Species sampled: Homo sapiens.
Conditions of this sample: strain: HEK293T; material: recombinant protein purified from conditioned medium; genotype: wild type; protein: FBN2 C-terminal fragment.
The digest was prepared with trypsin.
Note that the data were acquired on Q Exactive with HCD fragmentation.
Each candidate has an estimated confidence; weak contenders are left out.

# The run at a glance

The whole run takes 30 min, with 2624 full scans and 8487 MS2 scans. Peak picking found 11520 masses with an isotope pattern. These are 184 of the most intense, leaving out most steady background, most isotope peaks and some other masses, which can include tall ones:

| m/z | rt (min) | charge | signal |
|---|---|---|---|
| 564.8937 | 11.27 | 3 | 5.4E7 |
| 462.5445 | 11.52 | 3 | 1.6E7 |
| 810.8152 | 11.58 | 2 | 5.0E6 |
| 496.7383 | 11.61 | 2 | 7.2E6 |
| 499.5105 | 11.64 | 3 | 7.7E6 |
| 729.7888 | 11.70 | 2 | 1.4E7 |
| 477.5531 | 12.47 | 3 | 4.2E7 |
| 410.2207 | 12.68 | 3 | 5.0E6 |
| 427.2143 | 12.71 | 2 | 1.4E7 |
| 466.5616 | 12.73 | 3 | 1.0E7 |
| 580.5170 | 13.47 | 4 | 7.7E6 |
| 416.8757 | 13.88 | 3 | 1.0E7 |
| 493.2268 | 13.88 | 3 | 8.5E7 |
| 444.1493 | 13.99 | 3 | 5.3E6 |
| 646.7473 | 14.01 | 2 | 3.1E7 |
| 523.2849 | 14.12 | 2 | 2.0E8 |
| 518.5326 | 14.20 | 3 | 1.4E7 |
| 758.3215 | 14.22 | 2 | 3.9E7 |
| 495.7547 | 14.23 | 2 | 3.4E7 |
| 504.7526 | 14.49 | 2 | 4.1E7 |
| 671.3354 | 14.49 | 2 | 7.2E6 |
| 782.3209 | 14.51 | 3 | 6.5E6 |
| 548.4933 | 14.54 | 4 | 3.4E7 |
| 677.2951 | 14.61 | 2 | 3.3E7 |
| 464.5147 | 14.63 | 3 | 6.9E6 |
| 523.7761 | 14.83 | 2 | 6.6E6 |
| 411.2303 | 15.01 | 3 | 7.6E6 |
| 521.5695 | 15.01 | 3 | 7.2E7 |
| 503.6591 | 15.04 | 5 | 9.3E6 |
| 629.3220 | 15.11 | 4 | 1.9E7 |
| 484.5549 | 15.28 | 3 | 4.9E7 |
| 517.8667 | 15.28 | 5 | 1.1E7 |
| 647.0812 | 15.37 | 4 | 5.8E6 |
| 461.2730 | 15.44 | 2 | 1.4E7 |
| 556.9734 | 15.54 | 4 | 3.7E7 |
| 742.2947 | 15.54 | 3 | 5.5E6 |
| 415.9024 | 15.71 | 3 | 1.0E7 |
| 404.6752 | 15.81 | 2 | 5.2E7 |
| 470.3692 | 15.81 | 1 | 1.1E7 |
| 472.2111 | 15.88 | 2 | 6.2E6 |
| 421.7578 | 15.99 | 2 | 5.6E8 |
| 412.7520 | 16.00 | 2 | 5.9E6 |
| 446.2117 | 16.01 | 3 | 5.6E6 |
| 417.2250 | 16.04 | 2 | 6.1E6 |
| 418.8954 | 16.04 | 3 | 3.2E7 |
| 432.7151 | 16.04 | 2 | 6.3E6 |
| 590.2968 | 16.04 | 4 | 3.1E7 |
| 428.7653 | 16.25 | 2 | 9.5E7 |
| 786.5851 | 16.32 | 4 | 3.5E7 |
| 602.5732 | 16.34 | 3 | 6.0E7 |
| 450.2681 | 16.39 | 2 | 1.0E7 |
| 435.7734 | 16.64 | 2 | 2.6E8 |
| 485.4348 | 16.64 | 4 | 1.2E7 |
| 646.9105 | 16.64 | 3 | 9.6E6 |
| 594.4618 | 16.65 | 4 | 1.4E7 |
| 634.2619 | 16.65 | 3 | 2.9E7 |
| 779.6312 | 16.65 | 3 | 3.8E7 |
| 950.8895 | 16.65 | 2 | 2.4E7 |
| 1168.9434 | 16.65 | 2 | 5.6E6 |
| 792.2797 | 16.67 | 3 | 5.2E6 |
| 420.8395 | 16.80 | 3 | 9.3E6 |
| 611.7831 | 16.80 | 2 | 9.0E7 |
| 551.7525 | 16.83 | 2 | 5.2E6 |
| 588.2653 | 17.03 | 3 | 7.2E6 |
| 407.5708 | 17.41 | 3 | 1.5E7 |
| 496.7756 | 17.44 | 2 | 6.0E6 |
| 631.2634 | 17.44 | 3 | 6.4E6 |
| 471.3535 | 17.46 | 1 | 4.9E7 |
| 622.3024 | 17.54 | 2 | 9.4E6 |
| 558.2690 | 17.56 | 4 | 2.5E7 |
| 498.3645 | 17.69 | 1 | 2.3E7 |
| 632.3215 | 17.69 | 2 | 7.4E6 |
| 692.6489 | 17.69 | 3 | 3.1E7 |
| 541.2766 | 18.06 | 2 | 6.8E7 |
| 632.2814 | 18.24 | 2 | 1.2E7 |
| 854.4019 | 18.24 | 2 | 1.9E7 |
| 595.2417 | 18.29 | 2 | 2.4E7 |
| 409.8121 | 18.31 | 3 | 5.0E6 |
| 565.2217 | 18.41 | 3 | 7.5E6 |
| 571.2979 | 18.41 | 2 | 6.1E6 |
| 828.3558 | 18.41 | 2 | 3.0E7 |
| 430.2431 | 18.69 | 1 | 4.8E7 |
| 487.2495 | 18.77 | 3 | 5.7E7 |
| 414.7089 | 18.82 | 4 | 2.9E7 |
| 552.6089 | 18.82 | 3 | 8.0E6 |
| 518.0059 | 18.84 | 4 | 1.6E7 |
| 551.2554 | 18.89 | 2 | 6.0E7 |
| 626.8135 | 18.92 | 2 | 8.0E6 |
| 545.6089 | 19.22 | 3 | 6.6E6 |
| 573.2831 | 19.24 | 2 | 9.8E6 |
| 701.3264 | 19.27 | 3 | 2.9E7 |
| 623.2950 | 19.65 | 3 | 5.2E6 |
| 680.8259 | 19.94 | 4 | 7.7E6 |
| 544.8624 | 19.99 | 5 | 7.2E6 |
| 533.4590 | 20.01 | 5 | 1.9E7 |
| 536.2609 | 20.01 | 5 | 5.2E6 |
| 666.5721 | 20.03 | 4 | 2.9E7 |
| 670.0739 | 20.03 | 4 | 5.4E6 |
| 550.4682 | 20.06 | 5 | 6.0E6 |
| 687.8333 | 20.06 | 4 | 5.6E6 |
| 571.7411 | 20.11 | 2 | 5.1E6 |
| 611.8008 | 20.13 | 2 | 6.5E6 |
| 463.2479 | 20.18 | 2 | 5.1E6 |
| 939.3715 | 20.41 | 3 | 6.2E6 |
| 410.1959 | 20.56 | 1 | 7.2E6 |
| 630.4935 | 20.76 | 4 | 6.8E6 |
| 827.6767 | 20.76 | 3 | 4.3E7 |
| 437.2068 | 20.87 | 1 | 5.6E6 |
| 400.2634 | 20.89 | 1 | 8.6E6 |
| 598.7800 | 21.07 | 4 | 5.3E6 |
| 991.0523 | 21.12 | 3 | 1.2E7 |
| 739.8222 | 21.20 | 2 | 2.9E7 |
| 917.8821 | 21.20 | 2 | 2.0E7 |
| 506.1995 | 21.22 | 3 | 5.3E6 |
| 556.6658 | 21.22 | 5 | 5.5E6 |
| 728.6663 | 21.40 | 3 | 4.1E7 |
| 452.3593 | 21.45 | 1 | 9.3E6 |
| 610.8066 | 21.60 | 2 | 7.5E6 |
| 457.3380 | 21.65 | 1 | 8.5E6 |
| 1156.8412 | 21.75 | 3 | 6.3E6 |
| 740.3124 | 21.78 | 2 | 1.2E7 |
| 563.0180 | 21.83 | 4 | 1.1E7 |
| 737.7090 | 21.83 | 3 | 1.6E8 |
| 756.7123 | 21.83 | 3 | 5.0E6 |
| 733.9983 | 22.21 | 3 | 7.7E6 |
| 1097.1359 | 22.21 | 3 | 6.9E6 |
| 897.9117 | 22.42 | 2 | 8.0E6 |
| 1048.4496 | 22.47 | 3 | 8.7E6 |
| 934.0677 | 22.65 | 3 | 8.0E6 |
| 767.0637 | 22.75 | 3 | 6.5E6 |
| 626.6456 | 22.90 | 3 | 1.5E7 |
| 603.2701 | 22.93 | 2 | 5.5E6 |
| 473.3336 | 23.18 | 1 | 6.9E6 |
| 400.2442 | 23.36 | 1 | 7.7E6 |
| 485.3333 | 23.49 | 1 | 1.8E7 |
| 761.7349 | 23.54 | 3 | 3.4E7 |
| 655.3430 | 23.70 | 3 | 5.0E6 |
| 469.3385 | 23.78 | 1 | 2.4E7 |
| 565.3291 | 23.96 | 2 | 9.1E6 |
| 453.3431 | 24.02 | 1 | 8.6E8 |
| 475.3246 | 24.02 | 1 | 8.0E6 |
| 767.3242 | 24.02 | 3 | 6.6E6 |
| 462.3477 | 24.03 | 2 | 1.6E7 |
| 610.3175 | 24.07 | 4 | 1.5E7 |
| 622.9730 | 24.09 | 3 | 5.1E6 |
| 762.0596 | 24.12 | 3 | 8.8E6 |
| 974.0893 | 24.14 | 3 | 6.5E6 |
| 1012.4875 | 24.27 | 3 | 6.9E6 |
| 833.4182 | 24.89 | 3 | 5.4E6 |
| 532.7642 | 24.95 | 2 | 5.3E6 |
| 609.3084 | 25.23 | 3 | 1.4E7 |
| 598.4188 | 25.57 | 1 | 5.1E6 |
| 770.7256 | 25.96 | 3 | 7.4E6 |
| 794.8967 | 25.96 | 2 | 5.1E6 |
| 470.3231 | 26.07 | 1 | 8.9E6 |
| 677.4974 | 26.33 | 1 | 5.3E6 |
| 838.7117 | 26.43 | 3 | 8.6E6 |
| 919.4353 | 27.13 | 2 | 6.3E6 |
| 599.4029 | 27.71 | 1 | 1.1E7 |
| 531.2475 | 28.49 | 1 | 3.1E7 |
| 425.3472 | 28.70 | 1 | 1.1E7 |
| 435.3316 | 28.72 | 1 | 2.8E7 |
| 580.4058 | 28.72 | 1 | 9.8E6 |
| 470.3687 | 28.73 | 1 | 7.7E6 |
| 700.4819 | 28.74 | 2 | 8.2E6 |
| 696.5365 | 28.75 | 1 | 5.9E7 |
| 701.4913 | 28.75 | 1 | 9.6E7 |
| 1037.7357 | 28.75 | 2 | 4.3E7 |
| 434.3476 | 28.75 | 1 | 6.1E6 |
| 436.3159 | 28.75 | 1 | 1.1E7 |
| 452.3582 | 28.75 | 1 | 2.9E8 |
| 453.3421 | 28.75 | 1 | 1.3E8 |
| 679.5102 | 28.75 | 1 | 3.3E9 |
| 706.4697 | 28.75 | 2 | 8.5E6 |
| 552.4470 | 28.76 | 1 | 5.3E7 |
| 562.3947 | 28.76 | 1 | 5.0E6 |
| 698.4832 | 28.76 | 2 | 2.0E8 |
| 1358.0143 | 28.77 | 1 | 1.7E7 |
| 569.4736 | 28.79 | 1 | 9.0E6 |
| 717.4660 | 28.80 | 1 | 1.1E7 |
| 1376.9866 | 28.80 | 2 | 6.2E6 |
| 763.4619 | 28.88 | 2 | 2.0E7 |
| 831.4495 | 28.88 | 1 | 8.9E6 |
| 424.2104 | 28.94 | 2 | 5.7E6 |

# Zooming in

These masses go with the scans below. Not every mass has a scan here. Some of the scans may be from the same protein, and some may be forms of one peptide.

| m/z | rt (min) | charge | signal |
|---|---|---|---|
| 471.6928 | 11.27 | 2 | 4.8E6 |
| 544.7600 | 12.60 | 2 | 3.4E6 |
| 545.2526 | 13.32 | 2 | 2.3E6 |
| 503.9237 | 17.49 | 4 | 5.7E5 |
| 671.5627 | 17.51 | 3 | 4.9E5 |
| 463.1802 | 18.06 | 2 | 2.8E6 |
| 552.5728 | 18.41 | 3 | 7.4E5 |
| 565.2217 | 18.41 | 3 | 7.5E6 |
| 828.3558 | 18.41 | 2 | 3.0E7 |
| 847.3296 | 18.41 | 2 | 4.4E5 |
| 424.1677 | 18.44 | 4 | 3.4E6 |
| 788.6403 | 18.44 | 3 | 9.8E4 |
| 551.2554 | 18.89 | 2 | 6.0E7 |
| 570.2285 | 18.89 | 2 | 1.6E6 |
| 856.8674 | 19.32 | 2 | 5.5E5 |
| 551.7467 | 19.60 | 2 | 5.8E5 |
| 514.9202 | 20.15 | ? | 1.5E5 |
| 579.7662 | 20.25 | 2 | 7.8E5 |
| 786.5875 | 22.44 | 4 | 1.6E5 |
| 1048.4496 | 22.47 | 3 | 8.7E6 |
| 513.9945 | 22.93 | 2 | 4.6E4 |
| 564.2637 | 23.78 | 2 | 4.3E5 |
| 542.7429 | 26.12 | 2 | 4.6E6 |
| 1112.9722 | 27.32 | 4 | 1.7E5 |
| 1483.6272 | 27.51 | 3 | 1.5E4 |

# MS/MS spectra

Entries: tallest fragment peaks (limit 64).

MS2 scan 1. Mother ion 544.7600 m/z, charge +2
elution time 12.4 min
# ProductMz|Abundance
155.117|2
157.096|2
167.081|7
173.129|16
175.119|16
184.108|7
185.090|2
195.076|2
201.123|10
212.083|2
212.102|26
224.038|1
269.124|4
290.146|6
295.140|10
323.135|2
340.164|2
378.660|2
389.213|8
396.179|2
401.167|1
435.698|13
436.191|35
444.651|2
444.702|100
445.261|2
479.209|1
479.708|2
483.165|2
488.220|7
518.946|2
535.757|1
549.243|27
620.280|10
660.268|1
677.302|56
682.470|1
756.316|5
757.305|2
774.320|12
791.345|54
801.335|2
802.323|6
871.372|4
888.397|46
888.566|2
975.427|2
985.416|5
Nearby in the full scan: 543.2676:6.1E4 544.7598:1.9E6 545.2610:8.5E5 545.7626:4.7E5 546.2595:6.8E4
Candidates, best first:
* LSPNGAC[+57.0215]VDR (confident, 99%)
Protein: Fibrillin-2 (FBN2, P35556)
Fragment matches: int. SP-28 = 157.10, int. SP-18 = 167.08, a2 = 173.13, y1 = 175.12, int. PN-28 = 184.11, int. SP = 185.09, b2 = 201.12, int. PN = 212.10, int. PNG = 269.12, y2 = 290.15, int. PNGA = 340.16, y3 = 389.21, y7(2+) = 396.18, y8-18(2+) = 435.70, y8-17(2+) = 436.19, y8(2+) = 444.70, y9-18(2+) = 479.21, y9-17(2+) = 479.71, y9(2+) = 488.22, precursor-18(2+) = 535.76, y4 = 549.24, y5 = 620.28, y6 = 677.30, y7-17 = 774.32, y7 = 791.35, y8-17 = 871.37, y8 = 888.40, y9 = 975.43

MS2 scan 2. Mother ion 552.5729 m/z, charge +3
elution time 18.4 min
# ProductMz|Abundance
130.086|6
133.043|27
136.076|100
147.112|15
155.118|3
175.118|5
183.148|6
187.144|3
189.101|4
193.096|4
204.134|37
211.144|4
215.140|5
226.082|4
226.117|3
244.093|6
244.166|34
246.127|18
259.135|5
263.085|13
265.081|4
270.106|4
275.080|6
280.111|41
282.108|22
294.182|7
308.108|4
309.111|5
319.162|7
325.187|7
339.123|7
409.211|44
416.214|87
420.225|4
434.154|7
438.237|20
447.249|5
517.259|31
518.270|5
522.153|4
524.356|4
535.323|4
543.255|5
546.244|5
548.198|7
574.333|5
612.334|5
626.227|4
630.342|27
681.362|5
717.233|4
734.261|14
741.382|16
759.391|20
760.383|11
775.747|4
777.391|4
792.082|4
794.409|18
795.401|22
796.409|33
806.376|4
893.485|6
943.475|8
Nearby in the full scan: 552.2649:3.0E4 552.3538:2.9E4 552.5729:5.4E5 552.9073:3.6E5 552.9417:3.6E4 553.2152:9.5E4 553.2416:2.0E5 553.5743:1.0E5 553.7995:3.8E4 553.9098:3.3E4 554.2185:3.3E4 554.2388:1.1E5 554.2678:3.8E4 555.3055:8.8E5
Candidates, best first:
* C[+57.0215]LC[+57.0215]NEGYELTPDGK (confident, 99%)
Protein: Fibrillin-2 (FBN2, P35556)
Fragment matches: y1-17 = 130.09, a1 = 133.04, immonium Y = 136.08, y1 = 147.11, int. LT-28 = 187.14, y2 = 204.13, int. LT = 215.14, int. NE-18 = 226.08, int. NE = 244.09, a2 = 246.13, y5(2+) = 259.14, int. PDG = 270.11, int. C[+57.0215]N = 275.08, y3 = 319.16, y4 = 416.21, b3 = 434.15, y5 = 517.26, y10-17(2+) = 546.24, b4 = 548.20, y6-18 = 612.33, y6 = 630.34, b6-17 = 717.23, b6 = 734.26, y7-18 = 741.38, y7 = 759.39

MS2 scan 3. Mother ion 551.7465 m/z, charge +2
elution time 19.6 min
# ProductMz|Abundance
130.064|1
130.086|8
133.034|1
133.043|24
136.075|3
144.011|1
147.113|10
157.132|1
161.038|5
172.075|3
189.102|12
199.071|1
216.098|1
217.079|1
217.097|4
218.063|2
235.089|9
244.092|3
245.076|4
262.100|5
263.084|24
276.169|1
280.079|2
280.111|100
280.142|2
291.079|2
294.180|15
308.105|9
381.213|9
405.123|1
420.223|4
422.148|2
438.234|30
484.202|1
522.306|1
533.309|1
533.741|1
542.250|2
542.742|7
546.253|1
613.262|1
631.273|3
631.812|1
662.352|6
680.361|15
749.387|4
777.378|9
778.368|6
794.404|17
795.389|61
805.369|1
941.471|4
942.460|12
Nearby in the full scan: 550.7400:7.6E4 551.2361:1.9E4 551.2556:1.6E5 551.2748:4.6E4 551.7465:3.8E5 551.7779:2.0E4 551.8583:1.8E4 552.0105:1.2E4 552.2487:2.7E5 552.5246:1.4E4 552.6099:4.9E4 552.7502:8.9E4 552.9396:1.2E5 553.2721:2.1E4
Candidates, best first:
* C[+57.0215]FN[+0.9840]EIGSFK (probable, 85%)
* C[+57.0215]FNEIGSFK selected as M+1 (unlikely, 10%)
Protein: Fibrillin-2 (FBN2, P35556)
Fragment matches under the best match: y1-17 = 130.09, a1 = 133.04, y1 = 147.11, int. N[+0.9840]E = 245.08, y2-18 = 276.17, a2 = 280.11, y2 = 294.18, b2 = 308.11, y3 = 381.21, b3-18 = 405.12, y4-18 = 420.22, y4 = 438.23, y5-18 = 533.31, precursor-18(2+) = 542.74, y6-18 = 662.35, y6 = 680.36, y7-18 = 777.38, y7-17 = 778.37, y7 = 795.39, y8 = 942.46

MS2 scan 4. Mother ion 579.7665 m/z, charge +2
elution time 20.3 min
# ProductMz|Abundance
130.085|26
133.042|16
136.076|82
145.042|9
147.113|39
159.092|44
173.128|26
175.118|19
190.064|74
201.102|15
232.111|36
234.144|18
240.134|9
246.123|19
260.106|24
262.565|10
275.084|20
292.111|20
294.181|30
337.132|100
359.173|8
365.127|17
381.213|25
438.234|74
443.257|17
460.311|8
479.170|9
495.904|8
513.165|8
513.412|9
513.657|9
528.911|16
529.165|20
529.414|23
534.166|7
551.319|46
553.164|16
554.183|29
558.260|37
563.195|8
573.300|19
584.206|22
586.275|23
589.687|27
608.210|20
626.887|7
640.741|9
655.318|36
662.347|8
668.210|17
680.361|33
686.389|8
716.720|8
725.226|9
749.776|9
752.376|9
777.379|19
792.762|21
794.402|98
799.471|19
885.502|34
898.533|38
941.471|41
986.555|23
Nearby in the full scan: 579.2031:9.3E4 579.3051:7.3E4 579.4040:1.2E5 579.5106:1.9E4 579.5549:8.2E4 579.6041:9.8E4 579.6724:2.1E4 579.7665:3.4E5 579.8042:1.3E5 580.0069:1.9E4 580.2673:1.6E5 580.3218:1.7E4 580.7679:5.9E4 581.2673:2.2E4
Compared with scan 3, this peptide measures about 56.04 Da heavier. The peaks in common include scan 3's y1, y2, y3, y4 and y6.
Candidates, best first:
* [+57.0215]-C[+57.0215]FNEIGSFK (probable, 90%)
Protein: Fibrillin-2 (FBN2, P35556)
Fragment matches: y1-17 = 130.09, immonium C(cam) = 133.04, y1 = 147.11, a1 = 190.06, y2 = 294.18, a2 = 337.13, b2 = 365.13, y3 = 381.21, y4 = 438.23, b3 = 479.17, y5 = 551.32, b4 = 608.21, y6-18 = 662.35, y6 = 680.36, y7-17 = 777.38, y7 = 794.40, y8 = 941.47

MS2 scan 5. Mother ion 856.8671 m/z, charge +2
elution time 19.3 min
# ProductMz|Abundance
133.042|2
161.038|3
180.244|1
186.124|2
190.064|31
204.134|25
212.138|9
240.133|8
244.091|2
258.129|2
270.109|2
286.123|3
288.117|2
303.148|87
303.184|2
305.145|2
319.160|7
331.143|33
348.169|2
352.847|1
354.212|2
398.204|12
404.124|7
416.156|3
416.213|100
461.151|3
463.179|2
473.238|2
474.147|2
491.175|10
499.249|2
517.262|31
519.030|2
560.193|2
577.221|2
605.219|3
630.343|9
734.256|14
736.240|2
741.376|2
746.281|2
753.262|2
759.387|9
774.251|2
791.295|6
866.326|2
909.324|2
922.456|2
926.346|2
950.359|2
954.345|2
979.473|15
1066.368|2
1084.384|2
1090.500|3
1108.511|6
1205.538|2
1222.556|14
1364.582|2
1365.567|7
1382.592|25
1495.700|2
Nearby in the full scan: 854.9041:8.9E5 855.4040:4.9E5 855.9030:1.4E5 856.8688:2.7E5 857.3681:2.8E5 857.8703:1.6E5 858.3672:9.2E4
Candidates, best first:
* [+57.0215]-C[+57.0215]LC[+57.0215]NEGYELTPDGK (possible, 45%)
Protein: Fibrillin-2 (FBN2, P35556), if the peptide is right
Fragment matches: immonium C(cam) = 133.04, y2-18 = 186.12, a1 = 190.06, y2 = 204.13, int. NE = 244.09, int. PDG = 270.11, a2 = 303.15, y3 = 319.16, b2 = 331.14, y4-18 = 398.20, int. C[+57.0215]NE = 404.12, y4 = 416.21, a3 = 463.18, b3 = 491.18, y5-18 = 499.25, y5 = 517.26, a4 = 577.22, b4 = 605.22, y6 = 630.34, b5 = 734.26, y7-18 = 741.38, y7 = 759.39, b6-17 = 774.25, y8 = 922.46, a7 = 926.35, b7 = 954.35, y9 = 979.47, b8-17 = 1066.37, y10-18 = 1090.50, y10 = 1108.51, y11-17 = 1205.54, y11 = 1222.56, y12-18 = 1364.58, y12-17 = 1365.57, y12 = 1382.59

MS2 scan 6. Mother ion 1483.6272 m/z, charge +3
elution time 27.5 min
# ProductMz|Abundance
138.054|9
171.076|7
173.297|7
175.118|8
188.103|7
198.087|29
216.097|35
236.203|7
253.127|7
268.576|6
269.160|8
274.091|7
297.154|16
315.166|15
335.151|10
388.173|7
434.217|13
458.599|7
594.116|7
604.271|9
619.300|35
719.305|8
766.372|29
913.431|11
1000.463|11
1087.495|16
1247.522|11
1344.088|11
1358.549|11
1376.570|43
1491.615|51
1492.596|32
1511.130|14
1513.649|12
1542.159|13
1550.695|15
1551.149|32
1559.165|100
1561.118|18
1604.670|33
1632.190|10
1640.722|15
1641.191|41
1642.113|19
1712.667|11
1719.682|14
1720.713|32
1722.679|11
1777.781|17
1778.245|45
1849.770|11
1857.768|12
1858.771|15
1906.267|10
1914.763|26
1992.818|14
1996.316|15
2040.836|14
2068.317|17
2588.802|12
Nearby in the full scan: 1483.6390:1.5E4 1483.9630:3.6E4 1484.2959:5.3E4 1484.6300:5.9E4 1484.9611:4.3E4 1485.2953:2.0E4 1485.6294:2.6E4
Candidates, best first:
* NTVGSYNC[+57.0215]LC[+57.0215]YPGFELTHNNDC[+57.0215]LDIDEC[+57.0215]SSFFGQVC[+57.0215]R (confident, 99%)
Protein: Fibrillin-2 (FBN2, P35556)
Fragment matches: y1 = 175.12, a2 = 188.10, b2-18 = 198.09, b2 = 216.10, b3-18 = 297.15, b3 = 315.17, y2 = 335.15, y3 = 434.22, b6-18 = 604.27, y5 = 619.30, b7-17 = 719.31, y6 = 766.37, y7 = 913.43, y8 = 1000.46, y9 = 1087.50, y10 = 1247.52, y22(2+) = 1344.09, y11-18 = 1358.55, y11 = 1376.57, y12 = 1491.62, y26(2+) = 1559.17, y13 = 1604.67, y27-17(2+) = 1632.19, y27(2+) = 1640.72, y14 = 1719.68, y28(2+) = 1720.71, b16-18 = 1857.77, b16-17 = 1858.77, y16 = 1992.82

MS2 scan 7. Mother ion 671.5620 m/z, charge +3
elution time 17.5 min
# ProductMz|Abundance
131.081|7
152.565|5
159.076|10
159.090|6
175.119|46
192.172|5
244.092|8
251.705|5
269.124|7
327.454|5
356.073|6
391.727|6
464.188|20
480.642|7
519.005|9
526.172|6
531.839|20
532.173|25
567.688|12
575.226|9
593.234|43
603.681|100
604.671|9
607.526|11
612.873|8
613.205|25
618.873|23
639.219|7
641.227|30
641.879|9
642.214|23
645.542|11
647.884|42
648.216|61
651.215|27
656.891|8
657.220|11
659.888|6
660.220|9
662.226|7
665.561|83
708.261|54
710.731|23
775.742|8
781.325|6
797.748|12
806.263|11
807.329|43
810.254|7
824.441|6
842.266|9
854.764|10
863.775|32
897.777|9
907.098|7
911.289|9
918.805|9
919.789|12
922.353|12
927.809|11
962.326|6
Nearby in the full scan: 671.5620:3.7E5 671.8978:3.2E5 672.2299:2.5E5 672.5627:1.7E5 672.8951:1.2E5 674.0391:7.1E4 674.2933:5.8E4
Candidates, best first:
* ASQDQTMC[+57.0215]MDVDEC[+57.0215]ER plus a calcium ion in place of two protons (+37.947 Da), site not determined (probable, 90%)
Protein: Fibrillin-2 (FBN2, P35556)
Fragment matches: a2 = 131.08, b2 = 159.08, y1 = 175.12, b3-18 = 269.12, y3 = 464.19, y4-18 = 575.23, y4 = 593.23, y14(3+) = 618.87, y15(3+) = 647.88, y15(3+)+i = 648.22, precursor-18(3+) = 665.56, y5 = 708.26, y12-17(2+) = 797.75, y12(2+) = 806.26, y6 = 807.33, y13-18(2+) = 854.76, y13(2+) = 863.78, y14-18(2+) = 918.81, y14(2+) = 927.81, y15-18(2+) = 962.33

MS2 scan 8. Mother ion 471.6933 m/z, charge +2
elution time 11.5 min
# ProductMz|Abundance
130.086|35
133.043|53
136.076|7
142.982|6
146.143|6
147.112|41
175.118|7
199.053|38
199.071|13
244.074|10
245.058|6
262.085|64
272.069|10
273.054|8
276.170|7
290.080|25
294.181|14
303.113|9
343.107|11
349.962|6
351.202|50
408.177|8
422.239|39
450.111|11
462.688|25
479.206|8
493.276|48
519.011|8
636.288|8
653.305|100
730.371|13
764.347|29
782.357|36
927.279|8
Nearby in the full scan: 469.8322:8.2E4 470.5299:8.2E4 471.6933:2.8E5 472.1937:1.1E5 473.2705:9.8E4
Candidates, best first:
* C[+57.0215]EC[+57.0215]AAGFK (confident, 99%)
Protein: Fibrillin-2 (FBN2, P35556)
Fragment matches: y1-17 = 130.09, a1 = 133.04, y1 = 147.11, a2 = 262.09, b2-18 = 272.07, y2-18 = 276.17, b2 = 290.08, y2 = 294.18, int. C[+57.0215]AA = 303.11, y3 = 351.20, y4 = 422.24, b3 = 450.11, precursor-18(2+) = 462.69, y5 = 493.28, y6 = 653.31

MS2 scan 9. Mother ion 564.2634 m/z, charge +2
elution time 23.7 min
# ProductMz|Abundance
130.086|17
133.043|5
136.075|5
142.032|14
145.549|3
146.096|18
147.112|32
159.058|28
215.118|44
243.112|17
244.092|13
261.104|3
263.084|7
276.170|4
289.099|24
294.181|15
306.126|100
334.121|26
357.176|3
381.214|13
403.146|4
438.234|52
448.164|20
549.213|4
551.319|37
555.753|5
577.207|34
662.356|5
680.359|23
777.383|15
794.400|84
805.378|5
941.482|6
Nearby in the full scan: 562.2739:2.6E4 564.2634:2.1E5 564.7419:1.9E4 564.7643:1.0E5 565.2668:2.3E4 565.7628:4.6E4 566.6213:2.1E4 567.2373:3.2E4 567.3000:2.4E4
Against scan 4, this peptide measures about 31.01 Da lighter. Shared peaks include scan 4's y1, y2, y3, y4, y5, y6 and y7. Moved by the same mass: that scan's b2 to 334.12, b3 to 448.16, b4 to 577.21.
Candidates, best first:
* [+26.0157]-C[+57.0215]FNEIGSFK (probable, 90%)
Protein: Fibrillin-2 (FBN2, P35556)
Fragment matches: y1-17 = 130.09, immonium C(cam) = 133.04, y1 = 147.11, a1 = 159.06, int. NE = 244.09, y2-18 = 276.17, y2 = 294.18, a2 = 306.13, b2 = 334.12, int. NEI = 357.18, y3 = 381.21, y4 = 438.23, b3 = 448.16, a4 = 549.21, y5 = 551.32, precursor-17(2+) = 555.75, b4 = 577.21, y6-18 = 662.36, y6 = 680.36, y7-17 = 777.38, y7 = 794.40

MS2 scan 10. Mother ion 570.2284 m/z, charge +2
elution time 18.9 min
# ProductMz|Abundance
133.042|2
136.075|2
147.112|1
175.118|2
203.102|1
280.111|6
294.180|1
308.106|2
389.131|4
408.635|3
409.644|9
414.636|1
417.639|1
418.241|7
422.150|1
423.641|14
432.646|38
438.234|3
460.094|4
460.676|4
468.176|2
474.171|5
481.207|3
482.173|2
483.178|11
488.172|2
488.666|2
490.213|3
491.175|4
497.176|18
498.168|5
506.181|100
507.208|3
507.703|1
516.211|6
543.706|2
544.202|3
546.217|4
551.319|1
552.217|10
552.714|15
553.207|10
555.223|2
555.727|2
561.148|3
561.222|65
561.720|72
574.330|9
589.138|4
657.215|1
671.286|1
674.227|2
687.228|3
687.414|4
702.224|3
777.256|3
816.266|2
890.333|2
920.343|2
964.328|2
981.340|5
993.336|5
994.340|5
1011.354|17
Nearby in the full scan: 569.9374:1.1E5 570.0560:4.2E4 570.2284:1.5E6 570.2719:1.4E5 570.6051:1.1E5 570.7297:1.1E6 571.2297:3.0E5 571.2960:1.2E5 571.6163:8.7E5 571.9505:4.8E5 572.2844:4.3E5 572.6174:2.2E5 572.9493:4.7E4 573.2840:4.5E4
Relative to scan 4, this peptide measures about 19.08 Da lighter. Recurring here: that scan's y1, y2, y4 and y5. Shifted by that mass: that scan's b4 to 589.14.
Candidates, best first:
* C[+57.0215]FNEIGSFK + a calcium ion in place of two protons (+37.947 Da) (site open) (likely, 65%)
Protein: Fibrillin-2 (FBN2, P35556), if the peptide is right
Fragment matches: a1 = 133.04, y1 = 147.11, a2 = 280.11, y2 = 294.18, b2 = 308.11, b3 = 422.15, y4 = 438.23, y8-18(2+) = 481.21, y8(2+) = 490.21, y5 = 551.32, precursor-18(2+) = 561.22, precursor-17(2+) = 561.72, b4 = 589.14, a5 = 674.23, b5 = 702.22, b8 = 993.34, b8+i = 994.34

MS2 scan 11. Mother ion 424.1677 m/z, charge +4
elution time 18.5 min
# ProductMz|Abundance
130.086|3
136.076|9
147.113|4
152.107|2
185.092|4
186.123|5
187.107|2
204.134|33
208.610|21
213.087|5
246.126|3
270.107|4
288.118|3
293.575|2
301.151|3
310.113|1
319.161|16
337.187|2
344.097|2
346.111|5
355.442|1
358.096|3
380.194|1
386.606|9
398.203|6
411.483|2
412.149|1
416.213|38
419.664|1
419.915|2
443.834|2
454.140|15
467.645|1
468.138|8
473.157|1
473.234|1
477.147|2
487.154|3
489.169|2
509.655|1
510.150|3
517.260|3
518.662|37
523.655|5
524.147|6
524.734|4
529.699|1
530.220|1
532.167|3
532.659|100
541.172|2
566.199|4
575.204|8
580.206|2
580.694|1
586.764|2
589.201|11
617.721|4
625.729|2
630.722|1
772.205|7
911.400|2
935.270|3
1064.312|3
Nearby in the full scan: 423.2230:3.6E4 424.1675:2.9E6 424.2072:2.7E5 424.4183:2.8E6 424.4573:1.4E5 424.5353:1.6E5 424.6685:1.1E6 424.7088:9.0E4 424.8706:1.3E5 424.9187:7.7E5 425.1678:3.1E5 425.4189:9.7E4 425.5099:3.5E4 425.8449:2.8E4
Compared with scan 2, the neutral mass is about 37.94 Da heavier. Shared peaks include scan 2's y1, y2, y3, y4 and y5. Moved by the same mass: that scan's b6 to 772.21.
Candidates, best first:
* C[+57.0215]LC[+57.0215]NEGYELTPDGK and a calcium ion in place of two protons (+37.947 Da), position not fixed by the fragments (probable, 90%)
Protein: Fibrillin-2 (FBN2, P35556)
Fragment matches: y1-17 = 130.09, immonium Y = 136.08, y1 = 147.11, y2-18 = 186.12, y2-17 = 187.11, y2 = 204.13, y4(2+) = 208.61, a2 = 246.13, int. PDG = 270.11, y3-18 = 301.15, y3 = 319.16, y7(2+) = 380.19, y4-18 = 398.20, y4 = 416.21, precursor-18(4+) = 419.66, precursor-17(4+) = 419.92, y5 = 517.26, b6 = 772.21, b7 = 935.27, b8 = 1064.31

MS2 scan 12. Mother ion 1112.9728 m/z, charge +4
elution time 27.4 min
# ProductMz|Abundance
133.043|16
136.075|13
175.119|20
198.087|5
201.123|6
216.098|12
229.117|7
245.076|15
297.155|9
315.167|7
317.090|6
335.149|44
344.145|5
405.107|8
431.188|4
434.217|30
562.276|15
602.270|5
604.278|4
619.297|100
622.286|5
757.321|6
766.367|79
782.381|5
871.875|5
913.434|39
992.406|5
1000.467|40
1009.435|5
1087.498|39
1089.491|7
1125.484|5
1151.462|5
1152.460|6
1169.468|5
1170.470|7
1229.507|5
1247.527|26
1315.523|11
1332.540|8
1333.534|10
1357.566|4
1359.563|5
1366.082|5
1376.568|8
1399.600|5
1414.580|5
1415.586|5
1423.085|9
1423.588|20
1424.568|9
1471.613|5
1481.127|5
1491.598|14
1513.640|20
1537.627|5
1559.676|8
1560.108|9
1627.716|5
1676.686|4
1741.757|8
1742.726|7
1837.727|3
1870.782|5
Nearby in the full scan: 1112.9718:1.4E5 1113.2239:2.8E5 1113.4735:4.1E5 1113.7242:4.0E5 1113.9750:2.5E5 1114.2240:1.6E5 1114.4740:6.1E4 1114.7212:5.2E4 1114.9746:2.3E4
Same neutral mass as scan 6, in a different charge state and at about the same time. Shared peaks include scan 6's y5, y6, y7, y8, y9, y10, y11 and y12.
Candidates, best first:
* NTVGSYNC[+57.0215]LC[+57.0215]YPGFELTHNNDC[+57.0215]LDIDEC[+57.0215]SSFFGQVC[+57.0215]R (probable, 90%)
Protein: Fibrillin-2 (FBN2, P35556)
Fragment matches: immonium C(cam) = 133.04, immonium Y = 136.08, y1 = 175.12, b2-18 = 198.09, int. TV = 201.12, b2 = 216.10, int. LD = 229.12, int. DE = 245.08, b3-18 = 297.16, b3 = 315.17, y2 = 335.15, int. DID = 344.15, int. DEC[+57.0215] = 405.11, y3 = 434.22, y4 = 562.28, y5-17 = 602.27, b6-18 = 604.28, y5 = 619.30, b6 = 622.29, y6 = 766.37, y7 = 913.43, b9-17 = 992.41, y8 = 1000.47, b9 = 1009.44, y9 = 1087.50, b10-18 = 1151.46, b10-18+i = 1152.46, b10 = 1169.47, b10+i = 1170.47, y10-18 = 1229.51, y10 = 1247.53, b11 = 1332.54, b11+i = 1333.53, y11 = 1376.57, b24-17(2+) = 1414.58, b24(2+) = 1423.09, b24(2+)+i = 1423.59, y12 = 1491.60

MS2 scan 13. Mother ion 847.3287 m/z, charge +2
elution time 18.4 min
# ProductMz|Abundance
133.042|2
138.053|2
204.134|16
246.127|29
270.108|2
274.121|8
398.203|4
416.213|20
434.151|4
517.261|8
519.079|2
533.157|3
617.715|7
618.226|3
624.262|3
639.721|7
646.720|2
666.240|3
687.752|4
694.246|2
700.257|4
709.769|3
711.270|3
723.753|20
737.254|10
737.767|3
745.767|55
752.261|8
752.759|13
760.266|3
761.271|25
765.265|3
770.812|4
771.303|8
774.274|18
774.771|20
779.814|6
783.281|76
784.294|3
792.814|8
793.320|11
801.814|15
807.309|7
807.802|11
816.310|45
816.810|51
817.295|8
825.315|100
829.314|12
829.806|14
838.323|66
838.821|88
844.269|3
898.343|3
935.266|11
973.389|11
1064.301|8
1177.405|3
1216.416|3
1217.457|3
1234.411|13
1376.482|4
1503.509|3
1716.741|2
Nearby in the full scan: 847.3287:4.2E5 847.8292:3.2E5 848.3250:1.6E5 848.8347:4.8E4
The same neutral mass as scan 11, in a different charge state and at about the same time. Recurring here: scan 11's b7, b8, y2, y4 and y5.
Candidates, best first:
* C[+57.0215]LC[+57.0215]NEGYELTPDGK with a calcium ion in place of two protons (+37.947 Da) (unlocalised) (likely, 65%)
Protein: Fibrillin-2 (FBN2, P35556), if the peptide is right
Fragment matches: a1 = 133.04, y2 = 204.13, a2 = 246.13, int. PDG = 270.11, b2 = 274.12, y4-18 = 398.20, y4 = 416.21, b3 = 434.15, y5 = 517.26, precursor-18(2+) = 838.32, precursor-17(2+) = 838.82, b7 = 935.27, b8 = 1064.30, b9 = 1177.41

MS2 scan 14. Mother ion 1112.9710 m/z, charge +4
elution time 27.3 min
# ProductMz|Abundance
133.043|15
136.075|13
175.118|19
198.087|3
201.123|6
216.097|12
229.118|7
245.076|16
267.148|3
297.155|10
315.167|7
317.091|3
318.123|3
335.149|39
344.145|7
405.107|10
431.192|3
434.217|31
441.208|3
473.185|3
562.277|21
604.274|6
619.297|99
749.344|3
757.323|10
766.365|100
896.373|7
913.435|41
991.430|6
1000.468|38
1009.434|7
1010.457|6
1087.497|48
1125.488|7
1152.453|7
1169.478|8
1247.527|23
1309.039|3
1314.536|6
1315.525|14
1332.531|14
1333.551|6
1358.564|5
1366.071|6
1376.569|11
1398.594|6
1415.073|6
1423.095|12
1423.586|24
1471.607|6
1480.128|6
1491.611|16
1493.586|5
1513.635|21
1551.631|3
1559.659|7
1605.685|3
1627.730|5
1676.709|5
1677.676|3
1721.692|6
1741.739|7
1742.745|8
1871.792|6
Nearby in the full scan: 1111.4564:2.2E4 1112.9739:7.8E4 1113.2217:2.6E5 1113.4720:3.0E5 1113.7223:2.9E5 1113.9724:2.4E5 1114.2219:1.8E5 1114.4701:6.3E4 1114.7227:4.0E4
Same neutral mass as scan 6, in a different charge state and at about the same time. Shared peaks include that scan's y5, y6, y7, y8, y9, y10, y11 and y12.
Candidates, best first:
* NTVGSYNC[+57.0215]LC[+57.0215]YPGFELTHNNDC[+57.0215]LDIDEC[+57.0215]SSFFGQVC[+57.0215]R (confident, 99%)
Protein: Fibrillin-2 (FBN2, P35556)
Fragment matches: immonium C(cam) = 133.04, immonium Y = 136.08, y1 = 175.12, b2-18 = 198.09, int. TV = 201.12, b2 = 216.10, int. LD = 229.12, int. DE = 245.08, b3-18 = 297.16, b3 = 315.17, y2-17 = 318.12, y2 = 335.15, int. DID = 344.15, int. DEC[+57.0215] = 405.11, int. PGFE = 431.19, y3 = 434.22, b5-18 = 441.21, int. DIDE = 473.19, y4 = 562.28, b6-18 = 604.27, y5 = 619.30, y6-17 = 749.34, y6 = 766.37, y7 = 913.44, b9-18 = 991.43, y8 = 1000.47, b9 = 1009.43, y9 = 1087.50, b10-17 = 1152.45, b10 = 1169.48, y10 = 1247.53, b22(2+) = 1309.04, b11-18 = 1314.54, b11 = 1332.53, y11-18 = 1358.56, y11 = 1376.57, b24(2+) = 1423.10, b24(2+)+i = 1423.59, y12 = 1491.61

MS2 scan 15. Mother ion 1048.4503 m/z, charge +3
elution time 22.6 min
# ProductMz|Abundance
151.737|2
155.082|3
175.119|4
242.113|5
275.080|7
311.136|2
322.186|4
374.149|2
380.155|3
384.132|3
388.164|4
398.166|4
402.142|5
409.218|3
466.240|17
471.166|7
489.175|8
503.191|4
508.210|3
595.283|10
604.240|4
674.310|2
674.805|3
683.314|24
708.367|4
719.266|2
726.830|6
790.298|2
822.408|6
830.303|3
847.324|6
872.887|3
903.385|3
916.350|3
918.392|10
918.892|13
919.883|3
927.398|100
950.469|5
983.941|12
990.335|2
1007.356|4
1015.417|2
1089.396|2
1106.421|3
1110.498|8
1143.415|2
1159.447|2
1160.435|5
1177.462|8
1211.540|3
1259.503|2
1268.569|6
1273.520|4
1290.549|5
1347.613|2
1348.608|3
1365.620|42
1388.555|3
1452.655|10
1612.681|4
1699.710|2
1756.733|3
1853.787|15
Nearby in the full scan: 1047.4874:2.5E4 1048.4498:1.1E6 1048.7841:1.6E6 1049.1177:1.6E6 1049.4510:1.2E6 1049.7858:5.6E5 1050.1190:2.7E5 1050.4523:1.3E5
Candidates, best first:
* NC[+57.0215]IDTNEC[+57.0215]VALPGSC[+57.0215]SPGTC[+57.0215]QNLEGSFR (confident, 99%)
Protein: Fibrillin-2 (FBN2, P35556)
Fragment matches: int. PG = 155.08, y1 = 175.12, int. PGS = 242.11, b2 = 275.08, y2 = 322.19, b3 = 388.16, int. PGSC[+57.0215] = 402.14, y3 = 409.22, y4 = 466.24, int. PGSC[+57.0215]S = 489.18, b4 = 503.19, y5 = 595.28, b5 = 604.24, y12-18(2+) = 674.31, y12-17(2+) = 674.81, y12(2+) = 683.31, y6 = 708.37, y13(2+) = 726.83, y7 = 822.41, b7-17 = 830.30, b7 = 847.32, y17-18(2+) = 918.39, y17-17(2+) = 918.89, y17(2+) = 927.40, y8 = 950.47, y18(2+) = 983.94, b8-17 = 990.34, b8 = 1007.36, b9-17 = 1089.40, b9 = 1106.42, y9 = 1110.50, b10-18 = 1159.45, b10-17 = 1160.44, b10 = 1177.46, y10 = 1211.54, y11 = 1268.57, b11-17 = 1273.52, b11 = 1290.55, y12-18 = 1347.61, y12-18+i = 1348.61, y12 = 1365.62, y13 = 1452.66, y14 = 1612.68, y15 = 1699.71, y16 = 1756.73, y17 = 1853.79

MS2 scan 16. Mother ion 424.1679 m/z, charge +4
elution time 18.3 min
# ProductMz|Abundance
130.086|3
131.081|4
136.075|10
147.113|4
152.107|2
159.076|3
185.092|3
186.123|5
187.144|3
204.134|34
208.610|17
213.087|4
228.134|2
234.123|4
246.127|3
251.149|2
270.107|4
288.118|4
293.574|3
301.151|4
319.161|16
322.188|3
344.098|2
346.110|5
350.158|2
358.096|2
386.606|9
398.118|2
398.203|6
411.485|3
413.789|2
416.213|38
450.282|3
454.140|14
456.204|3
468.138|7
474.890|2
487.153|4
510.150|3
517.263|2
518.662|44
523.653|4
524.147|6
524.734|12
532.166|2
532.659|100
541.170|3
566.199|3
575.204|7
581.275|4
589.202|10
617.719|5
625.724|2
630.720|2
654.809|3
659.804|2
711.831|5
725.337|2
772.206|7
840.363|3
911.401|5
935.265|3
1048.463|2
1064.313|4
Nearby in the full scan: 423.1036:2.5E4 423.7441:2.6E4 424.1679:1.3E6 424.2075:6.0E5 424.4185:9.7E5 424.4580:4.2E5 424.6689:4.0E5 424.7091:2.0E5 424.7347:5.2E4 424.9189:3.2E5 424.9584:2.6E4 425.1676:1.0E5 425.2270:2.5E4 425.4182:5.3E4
The same precursor as scan 11 and at about the same time. The peaks in common include scan 11's b7, b8, y1, y2, y3, y4, y4(2+) and y5.
Candidates, best first:
* C[+57.0215]LC[+57.0215]NEGYELTPDGK, carrying a calcium ion in place of two protons (+37.947 Da) at an undetermined site (probable, 90%)
Protein: Fibrillin-2 (FBN2, P35556)
Fragment matches: y1-17 = 130.09, immonium Y = 136.08, y1 = 147.11, y2-18 = 186.12, y2 = 204.13, y4(2+) = 208.61, a2 = 246.13, int. PDG = 270.11, y3-18 = 301.15, y3 = 319.16, y4-18 = 398.20, y4 = 416.21, y5 = 517.26, b6 = 772.21, b7 = 935.27, b8 = 1064.31

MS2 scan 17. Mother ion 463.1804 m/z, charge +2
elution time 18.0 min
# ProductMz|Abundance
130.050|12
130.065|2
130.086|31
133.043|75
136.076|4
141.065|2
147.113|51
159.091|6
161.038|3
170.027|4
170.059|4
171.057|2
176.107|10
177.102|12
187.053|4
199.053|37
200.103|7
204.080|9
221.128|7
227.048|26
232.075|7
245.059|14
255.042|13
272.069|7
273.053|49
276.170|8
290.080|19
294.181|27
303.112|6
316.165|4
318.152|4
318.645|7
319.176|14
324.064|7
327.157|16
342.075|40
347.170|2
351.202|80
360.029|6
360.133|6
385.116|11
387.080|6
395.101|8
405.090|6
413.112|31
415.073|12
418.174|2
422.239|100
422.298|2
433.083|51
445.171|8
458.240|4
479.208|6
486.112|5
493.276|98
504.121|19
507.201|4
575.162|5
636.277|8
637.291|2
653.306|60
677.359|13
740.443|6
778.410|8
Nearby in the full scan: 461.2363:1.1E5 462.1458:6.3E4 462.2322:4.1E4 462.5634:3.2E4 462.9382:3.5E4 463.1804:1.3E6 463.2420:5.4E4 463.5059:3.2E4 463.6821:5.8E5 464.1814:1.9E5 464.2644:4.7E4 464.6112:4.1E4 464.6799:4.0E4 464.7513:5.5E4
Compared with scan 8, the neutral mass is about 17.03 Da lighter. Recurring here: that scan's y1, y2, y3, y4, y5 and y6. Shifted by that mass: that scan's b2 to 273.05, b3 to 433.08.
Candidates, best first:
* C[+39.9949]EC[+57.0215]AAGFK (likely, 75%)
Protein: Fibrillin-2 (FBN2, P35556), if the peptide is right
Fragment matches: y1-17 = 130.09, immonium C(cam) = 133.04, y1 = 147.11, int. AAG = 200.10, int. C[+57.0215]A-28 = 204.08, int. C[+57.0215]A = 232.08, a2 = 245.06, b2-18 = 255.04, int. EC[+57.0215]-18 = 272.07, b2 = 273.05, y2-18 = 276.17, int. EC[+57.0215] = 290.08, y2 = 294.18, int. C[+57.0215]AA = 303.11, y6-17(2+) = 318.65, y6(2+) = 327.16, int. AAGF = 347.17, y3 = 351.20, int. C[+57.0215]AAG = 360.13, a3 = 405.09, b3-18 = 415.07, y4 = 422.24, b3 = 433.08, b4-18 = 486.11, y5 = 493.28, b4 = 504.12, b5 = 575.16, y6-17 = 636.28, y6 = 653.31

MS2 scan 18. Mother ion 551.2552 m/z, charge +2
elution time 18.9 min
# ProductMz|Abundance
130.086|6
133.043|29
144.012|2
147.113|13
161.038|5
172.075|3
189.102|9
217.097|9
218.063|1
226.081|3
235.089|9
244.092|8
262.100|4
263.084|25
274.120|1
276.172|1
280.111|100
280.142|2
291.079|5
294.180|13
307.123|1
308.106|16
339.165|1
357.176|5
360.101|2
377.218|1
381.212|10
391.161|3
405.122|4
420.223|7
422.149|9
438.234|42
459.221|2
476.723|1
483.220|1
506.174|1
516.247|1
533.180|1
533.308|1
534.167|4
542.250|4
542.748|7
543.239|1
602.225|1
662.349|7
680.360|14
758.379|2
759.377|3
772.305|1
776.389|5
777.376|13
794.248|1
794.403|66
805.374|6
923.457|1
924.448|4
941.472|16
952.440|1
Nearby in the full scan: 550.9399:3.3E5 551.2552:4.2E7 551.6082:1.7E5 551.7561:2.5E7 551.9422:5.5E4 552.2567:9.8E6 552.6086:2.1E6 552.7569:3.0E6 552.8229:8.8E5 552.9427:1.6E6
Relative to scan 4, the neutral mass is about 57.02 Da lighter. Shared peaks include that scan's y1, y2, y3, y4, y6, y7 and y8. Shifted by that mass: that scan's b2 to 308.11, b3 to 422.15.
Candidates, best first:
* C[+57.0215]FNEIGSFK (confident, 99%)
Protein: Fibrillin-2 (FBN2, P35556)
Fragment matches: y1-17 = 130.09, a1 = 133.04, y1 = 147.11, int. NE-18 = 226.08, int. NE = 244.09, y2-18 = 276.17, a2 = 280.11, y2 = 294.18, b2 = 308.11, int. NEI-18 = 339.17, int. NEI = 357.18, y3 = 381.21, int. FNE = 391.16, b3-17 = 405.12, y4-18 = 420.22, b3 = 422.15, y4 = 438.23, b4-18 = 533.18, y5-18 = 533.31, b4-17 = 534.17, precursor-18(2+) = 542.25, y6-18 = 662.35, y6 = 680.36, y7-18 = 776.39, y7-17 = 777.38, y7 = 794.40, y8-18 = 923.46, y8-17 = 924.45, y8 = 941.47

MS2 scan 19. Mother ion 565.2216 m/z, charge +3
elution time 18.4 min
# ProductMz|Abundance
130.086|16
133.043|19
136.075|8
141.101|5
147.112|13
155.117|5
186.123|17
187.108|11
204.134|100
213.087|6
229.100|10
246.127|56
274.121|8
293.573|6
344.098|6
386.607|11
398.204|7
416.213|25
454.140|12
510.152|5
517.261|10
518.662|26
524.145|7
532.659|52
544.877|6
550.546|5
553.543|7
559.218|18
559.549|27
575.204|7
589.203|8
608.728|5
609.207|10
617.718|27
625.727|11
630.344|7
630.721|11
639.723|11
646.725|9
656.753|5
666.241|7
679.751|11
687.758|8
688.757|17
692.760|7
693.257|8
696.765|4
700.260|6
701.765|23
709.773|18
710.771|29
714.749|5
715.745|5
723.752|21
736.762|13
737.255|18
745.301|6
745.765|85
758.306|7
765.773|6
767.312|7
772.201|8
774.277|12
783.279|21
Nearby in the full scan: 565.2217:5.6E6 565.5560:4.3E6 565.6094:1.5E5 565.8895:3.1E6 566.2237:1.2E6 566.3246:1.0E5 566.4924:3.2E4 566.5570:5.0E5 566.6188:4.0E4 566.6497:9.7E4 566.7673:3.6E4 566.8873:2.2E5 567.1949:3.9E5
Same neutral mass as scan 16, at another charge and at about the same time. Shared peaks include that scan's b6, y1, y2, y4 and y5.
Candidates, best first:
* C[+57.0215]LC[+57.0215]NEGYELTPDGK plus a calcium ion in place of two protons (+37.947 Da), site not determined (probable, 90%)
Protein: Fibrillin-2 (FBN2, P35556)
Fragment matches: y1-17 = 130.09, a1 = 133.04, immonium Y = 136.08, y1 = 147.11, y2-18 = 186.12, y2-17 = 187.11, y2 = 204.13, int. PD = 213.09, a2 = 246.13, b2 = 274.12, y4-18 = 398.20, y4 = 416.21, y5 = 517.26, precursor-18(3+) = 559.22, precursor-17(3+) = 559.55, y6 = 630.34, y12-18(2+) = 701.77, y12(2+) = 710.77, y13-18(2+) = 758.31, y13(2+) = 767.31, b6 = 772.20

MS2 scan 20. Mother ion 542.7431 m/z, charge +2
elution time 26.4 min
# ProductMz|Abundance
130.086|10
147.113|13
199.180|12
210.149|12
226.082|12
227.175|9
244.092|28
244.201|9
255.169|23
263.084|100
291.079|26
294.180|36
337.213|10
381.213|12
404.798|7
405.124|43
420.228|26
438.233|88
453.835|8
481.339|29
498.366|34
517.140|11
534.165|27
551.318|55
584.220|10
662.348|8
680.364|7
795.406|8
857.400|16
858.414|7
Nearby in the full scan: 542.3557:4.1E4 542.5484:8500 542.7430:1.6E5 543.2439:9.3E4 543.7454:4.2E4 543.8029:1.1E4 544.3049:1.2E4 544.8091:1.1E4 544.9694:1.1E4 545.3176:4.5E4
Compared with scan 18, this peptide measures about 17.02 Da lighter. The peaks in common include that scan's y1, y2, y3, y4 and y6. Shifted by that mass: scan 18's b2 to 291.08, b3 to 405.12.
Candidates, best first:
* C[+39.9949]FNEIGSFK (likely, 75%)
Protein: Fibrillin-2 (FBN2, P35556), if the peptide is right
Fragment matches: y1-17 = 130.09, y1 = 147.11, int. NE-18 = 226.08, int. NE = 244.09, a2 = 263.08, b2 = 291.08, y2 = 294.18, y3 = 381.21, b3 = 405.12, y4-18 = 420.23, y4 = 438.23, b4-17 = 517.14, b4 = 534.17, y5 = 551.32, y6-18 = 662.35, y6 = 680.36

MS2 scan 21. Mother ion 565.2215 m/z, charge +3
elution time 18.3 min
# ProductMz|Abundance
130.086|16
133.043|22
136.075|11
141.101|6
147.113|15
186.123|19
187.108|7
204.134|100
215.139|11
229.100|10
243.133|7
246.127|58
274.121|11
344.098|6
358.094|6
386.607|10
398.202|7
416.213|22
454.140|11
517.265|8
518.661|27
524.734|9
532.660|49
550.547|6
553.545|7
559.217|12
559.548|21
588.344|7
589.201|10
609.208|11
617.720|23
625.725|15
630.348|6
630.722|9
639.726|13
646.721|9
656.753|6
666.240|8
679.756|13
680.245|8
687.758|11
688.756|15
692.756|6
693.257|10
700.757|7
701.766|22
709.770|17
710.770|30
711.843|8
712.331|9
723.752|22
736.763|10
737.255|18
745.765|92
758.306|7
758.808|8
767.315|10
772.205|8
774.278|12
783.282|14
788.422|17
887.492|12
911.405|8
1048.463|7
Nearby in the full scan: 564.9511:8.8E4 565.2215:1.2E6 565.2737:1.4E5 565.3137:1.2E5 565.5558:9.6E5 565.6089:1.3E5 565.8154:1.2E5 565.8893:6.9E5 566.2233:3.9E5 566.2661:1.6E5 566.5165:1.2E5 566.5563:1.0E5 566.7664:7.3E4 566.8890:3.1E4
The same neutral mass as scan 16, at another charge and at about the same time. Recurring here: scan 16's b6, y1, y2, y4 and y5.
Candidates, best first:
* C[+57.0215]LC[+57.0215]NEGYELTPDGK with a calcium ion in place of two protons (+37.947 Da) (unlocalised) (probable, 90%)
Protein: Fibrillin-2 (FBN2, P35556)
Fragment matches: y1-17 = 130.09, a1 = 133.04, immonium Y = 136.08, y1 = 147.11, y2-18 = 186.12, y2-17 = 187.11, y2 = 204.13, a2 = 246.13, b2 = 274.12, y4-18 = 398.20, y4 = 416.21, y5 = 517.27, precursor-18(3+) = 559.22, precursor-17(3+) = 559.55, y6 = 630.35, y12-18(2+) = 701.77, y12(2+) = 710.77, y13-18(2+) = 758.31, y13-18(2+)+i = 758.81, y13(2+) = 767.32, b6 = 772.21

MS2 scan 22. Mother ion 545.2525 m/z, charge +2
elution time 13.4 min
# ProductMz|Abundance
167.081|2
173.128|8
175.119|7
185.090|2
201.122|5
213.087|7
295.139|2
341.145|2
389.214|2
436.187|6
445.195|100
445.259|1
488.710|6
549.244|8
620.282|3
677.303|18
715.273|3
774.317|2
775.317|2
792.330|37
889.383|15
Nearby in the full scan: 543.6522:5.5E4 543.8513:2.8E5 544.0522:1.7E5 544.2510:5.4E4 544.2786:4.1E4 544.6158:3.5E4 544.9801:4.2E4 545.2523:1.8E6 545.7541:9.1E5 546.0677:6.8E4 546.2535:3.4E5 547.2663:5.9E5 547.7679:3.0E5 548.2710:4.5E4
Against scan 1, the neutral mass is about 0.99 Da heavier. The peaks in common include that scan's b2, y1, y3, y4, y5 and y6. Shifted by that mass, divided by the ion's charge: scan 1's y7 to 792.33, y8 to 889.38, y8(2+) to 445.20, y9(2+) to 488.71.
Candidates, best first:
* LSPN[+0.9840]GAC[+57.0215]VDR (confident, 99%)
Protein: Fibrillin-2 (FBN2, P35556)
Fragment matches: int. SP-18 = 167.08, a2 = 173.13, y1 = 175.12, int. SP = 185.09, b2 = 201.12, int. PN[+0.9840] = 213.09, int. PN[+0.9840]GA = 341.15, y3 = 389.21, y8-18(2+) = 436.19, y8(2+) = 445.20, y9(2+) = 488.71, y4 = 549.24, y5 = 620.28, y6 = 677.30, y7-18 = 774.32, y7 = 792.33, y8 = 889.38

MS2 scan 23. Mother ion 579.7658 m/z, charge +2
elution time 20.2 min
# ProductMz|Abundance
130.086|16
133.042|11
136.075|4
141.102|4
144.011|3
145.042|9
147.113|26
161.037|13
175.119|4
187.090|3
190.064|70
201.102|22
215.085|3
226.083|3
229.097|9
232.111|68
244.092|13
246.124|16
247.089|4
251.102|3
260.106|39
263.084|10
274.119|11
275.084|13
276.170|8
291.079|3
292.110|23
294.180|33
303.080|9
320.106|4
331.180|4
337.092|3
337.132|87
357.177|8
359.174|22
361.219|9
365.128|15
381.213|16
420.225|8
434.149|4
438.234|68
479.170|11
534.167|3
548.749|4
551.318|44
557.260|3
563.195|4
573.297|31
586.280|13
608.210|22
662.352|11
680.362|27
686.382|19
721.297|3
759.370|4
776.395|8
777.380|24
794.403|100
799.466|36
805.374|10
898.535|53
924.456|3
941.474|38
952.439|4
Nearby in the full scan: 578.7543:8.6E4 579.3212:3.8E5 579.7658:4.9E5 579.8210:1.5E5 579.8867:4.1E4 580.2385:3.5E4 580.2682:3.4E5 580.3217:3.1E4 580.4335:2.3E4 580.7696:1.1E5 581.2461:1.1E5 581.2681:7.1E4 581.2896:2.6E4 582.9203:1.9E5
Same precursor as scan 4 and at about the same time. The peaks in common include scan 4's y1, y2, y3, y4, y5, y6, y7 and y8.
Candidates, best first:
* [+57.0215]-C[+57.0215]FNEIGSFK (likely, 75%)
Protein: Fibrillin-2 (FBN2, P35556), if the peptide is right
Fragment matches: y1-17 = 130.09, immonium C(cam) = 133.04, y1 = 147.11, a1 = 190.06, int. NE-18 = 226.08, int. NE = 244.09, y2-18 = 276.17, y2 = 294.18, a2 = 337.13, int. NEI = 357.18, b2 = 365.13, y3 = 381.21, y4-18 = 420.23, y4 = 438.23, b3 = 479.17, y5 = 551.32, b4 = 608.21, y6-18 = 662.35, y6 = 680.36, b5 = 721.30, y7-18 = 776.40, y7-17 = 777.38, y7 = 794.40, y8 = 941.47

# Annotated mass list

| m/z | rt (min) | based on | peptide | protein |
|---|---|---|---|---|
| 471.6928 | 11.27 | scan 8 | C[+57.0215]EC[+57.0215]AAGFK | FBN2 |
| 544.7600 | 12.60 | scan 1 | LSPNGAC[+57.0215]VDR | FBN2 |
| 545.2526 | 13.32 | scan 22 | LSPN[+0.9840]GAC[+57.0215]VDR | FBN2 |
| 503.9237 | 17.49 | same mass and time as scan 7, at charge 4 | ASQDQTMC[+57.0215]MDVDEC[+57.0215]ER with a calcium ion in place of two protons (+37.947 Da) (unlocalised) | FBN2 |
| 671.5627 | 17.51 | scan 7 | ASQDQTMC[+57.0215]MDVDEC[+57.0215]ER, carrying a calcium ion in place of two protons (+37.947 Da) at an undetermined site | FBN2 |
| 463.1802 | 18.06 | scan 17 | C[+39.9949]EC[+57.0215]AAGFK (uncertain) | FBN2, if the peptide is right |
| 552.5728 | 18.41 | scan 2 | C[+57.0215]LC[+57.0215]NEGYELTPDGK | FBN2 |
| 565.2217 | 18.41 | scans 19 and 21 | C[+57.0215]LC[+57.0215]NEGYELTPDGK plus a calcium ion in place of two protons (+37.947 Da), site not determined | FBN2 |
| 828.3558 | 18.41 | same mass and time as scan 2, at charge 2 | C[+57.0215]LC[+57.0215]NEGYELTPDGK | FBN2 |
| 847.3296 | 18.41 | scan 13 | C[+57.0215]LC[+57.0215]NEGYELTPDGK plus a calcium ion in place of two protons (+37.947 Da), site not determined (uncertain) | FBN2, if the peptide is right |
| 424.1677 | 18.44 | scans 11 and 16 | C[+57.0215]LC[+57.0215]NEGYELTPDGK with a calcium ion in place of two protons (+37.947 Da) (unlocalised) | FBN2 |
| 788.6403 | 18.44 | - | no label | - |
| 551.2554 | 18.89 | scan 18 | C[+57.0215]FNEIGSFK | FBN2 |
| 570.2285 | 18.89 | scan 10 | C[+57.0215]FNEIGSFK, carrying a calcium ion in place of two protons (+37.947 Da) at an undetermined site (uncertain) | FBN2, if the peptide is right |
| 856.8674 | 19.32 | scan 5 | [+57.0215]-C[+57.0215]LC[+57.0215]NEGYELTPDGK (only a guess) | FBN2, if the peptide is right |
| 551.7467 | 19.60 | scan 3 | C[+57.0215]FN[+0.9840]EIGSFK | FBN2 |
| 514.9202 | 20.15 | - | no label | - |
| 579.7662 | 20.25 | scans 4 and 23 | [+57.0215]-C[+57.0215]FNEIGSFK | FBN2 |
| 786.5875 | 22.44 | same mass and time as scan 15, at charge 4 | NC[+57.0215]IDTNEC[+57.0215]VALPGSC[+57.0215]SPGTC[+57.0215]QNLEGSFR | FBN2 |
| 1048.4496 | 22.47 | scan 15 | NC[+57.0215]IDTNEC[+57.0215]VALPGSC[+57.0215]SPGTC[+57.0215]QNLEGSFR | FBN2 |
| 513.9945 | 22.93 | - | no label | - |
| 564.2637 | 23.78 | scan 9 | [+26.0157]-C[+57.0215]FNEIGSFK | FBN2 |
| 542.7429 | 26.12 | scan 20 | C[+39.9949]FNEIGSFK (uncertain) | FBN2, if the peptide is right |
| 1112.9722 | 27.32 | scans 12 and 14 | NTVGSYNC[+57.0215]LC[+57.0215]YPGFELTHNNDC[+57.0215]LDIDEC[+57.0215]SSFFGQVC[+57.0215]R | FBN2 |
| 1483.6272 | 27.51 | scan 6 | NTVGSYNC[+57.0215]LC[+57.0215]YPGFELTHNNDC[+57.0215]LDIDEC[+57.0215]SSFFGQVC[+57.0215]R | FBN2 |

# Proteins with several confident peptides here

- Scans 1, 2, 3, 4, 6, 7, 8, 9, 11, 12, 14, 15, 16, 18, 19, 21 and 22: 7 peptides of Fibrillin-2 (FBN2, P35556). These scans cover residues 1876-1893, 1925-1940, 1950-1986 and 1990-2040 of its 2912 residues. Scans 5, 10, 13, 17, 20 and 23 may belong here too.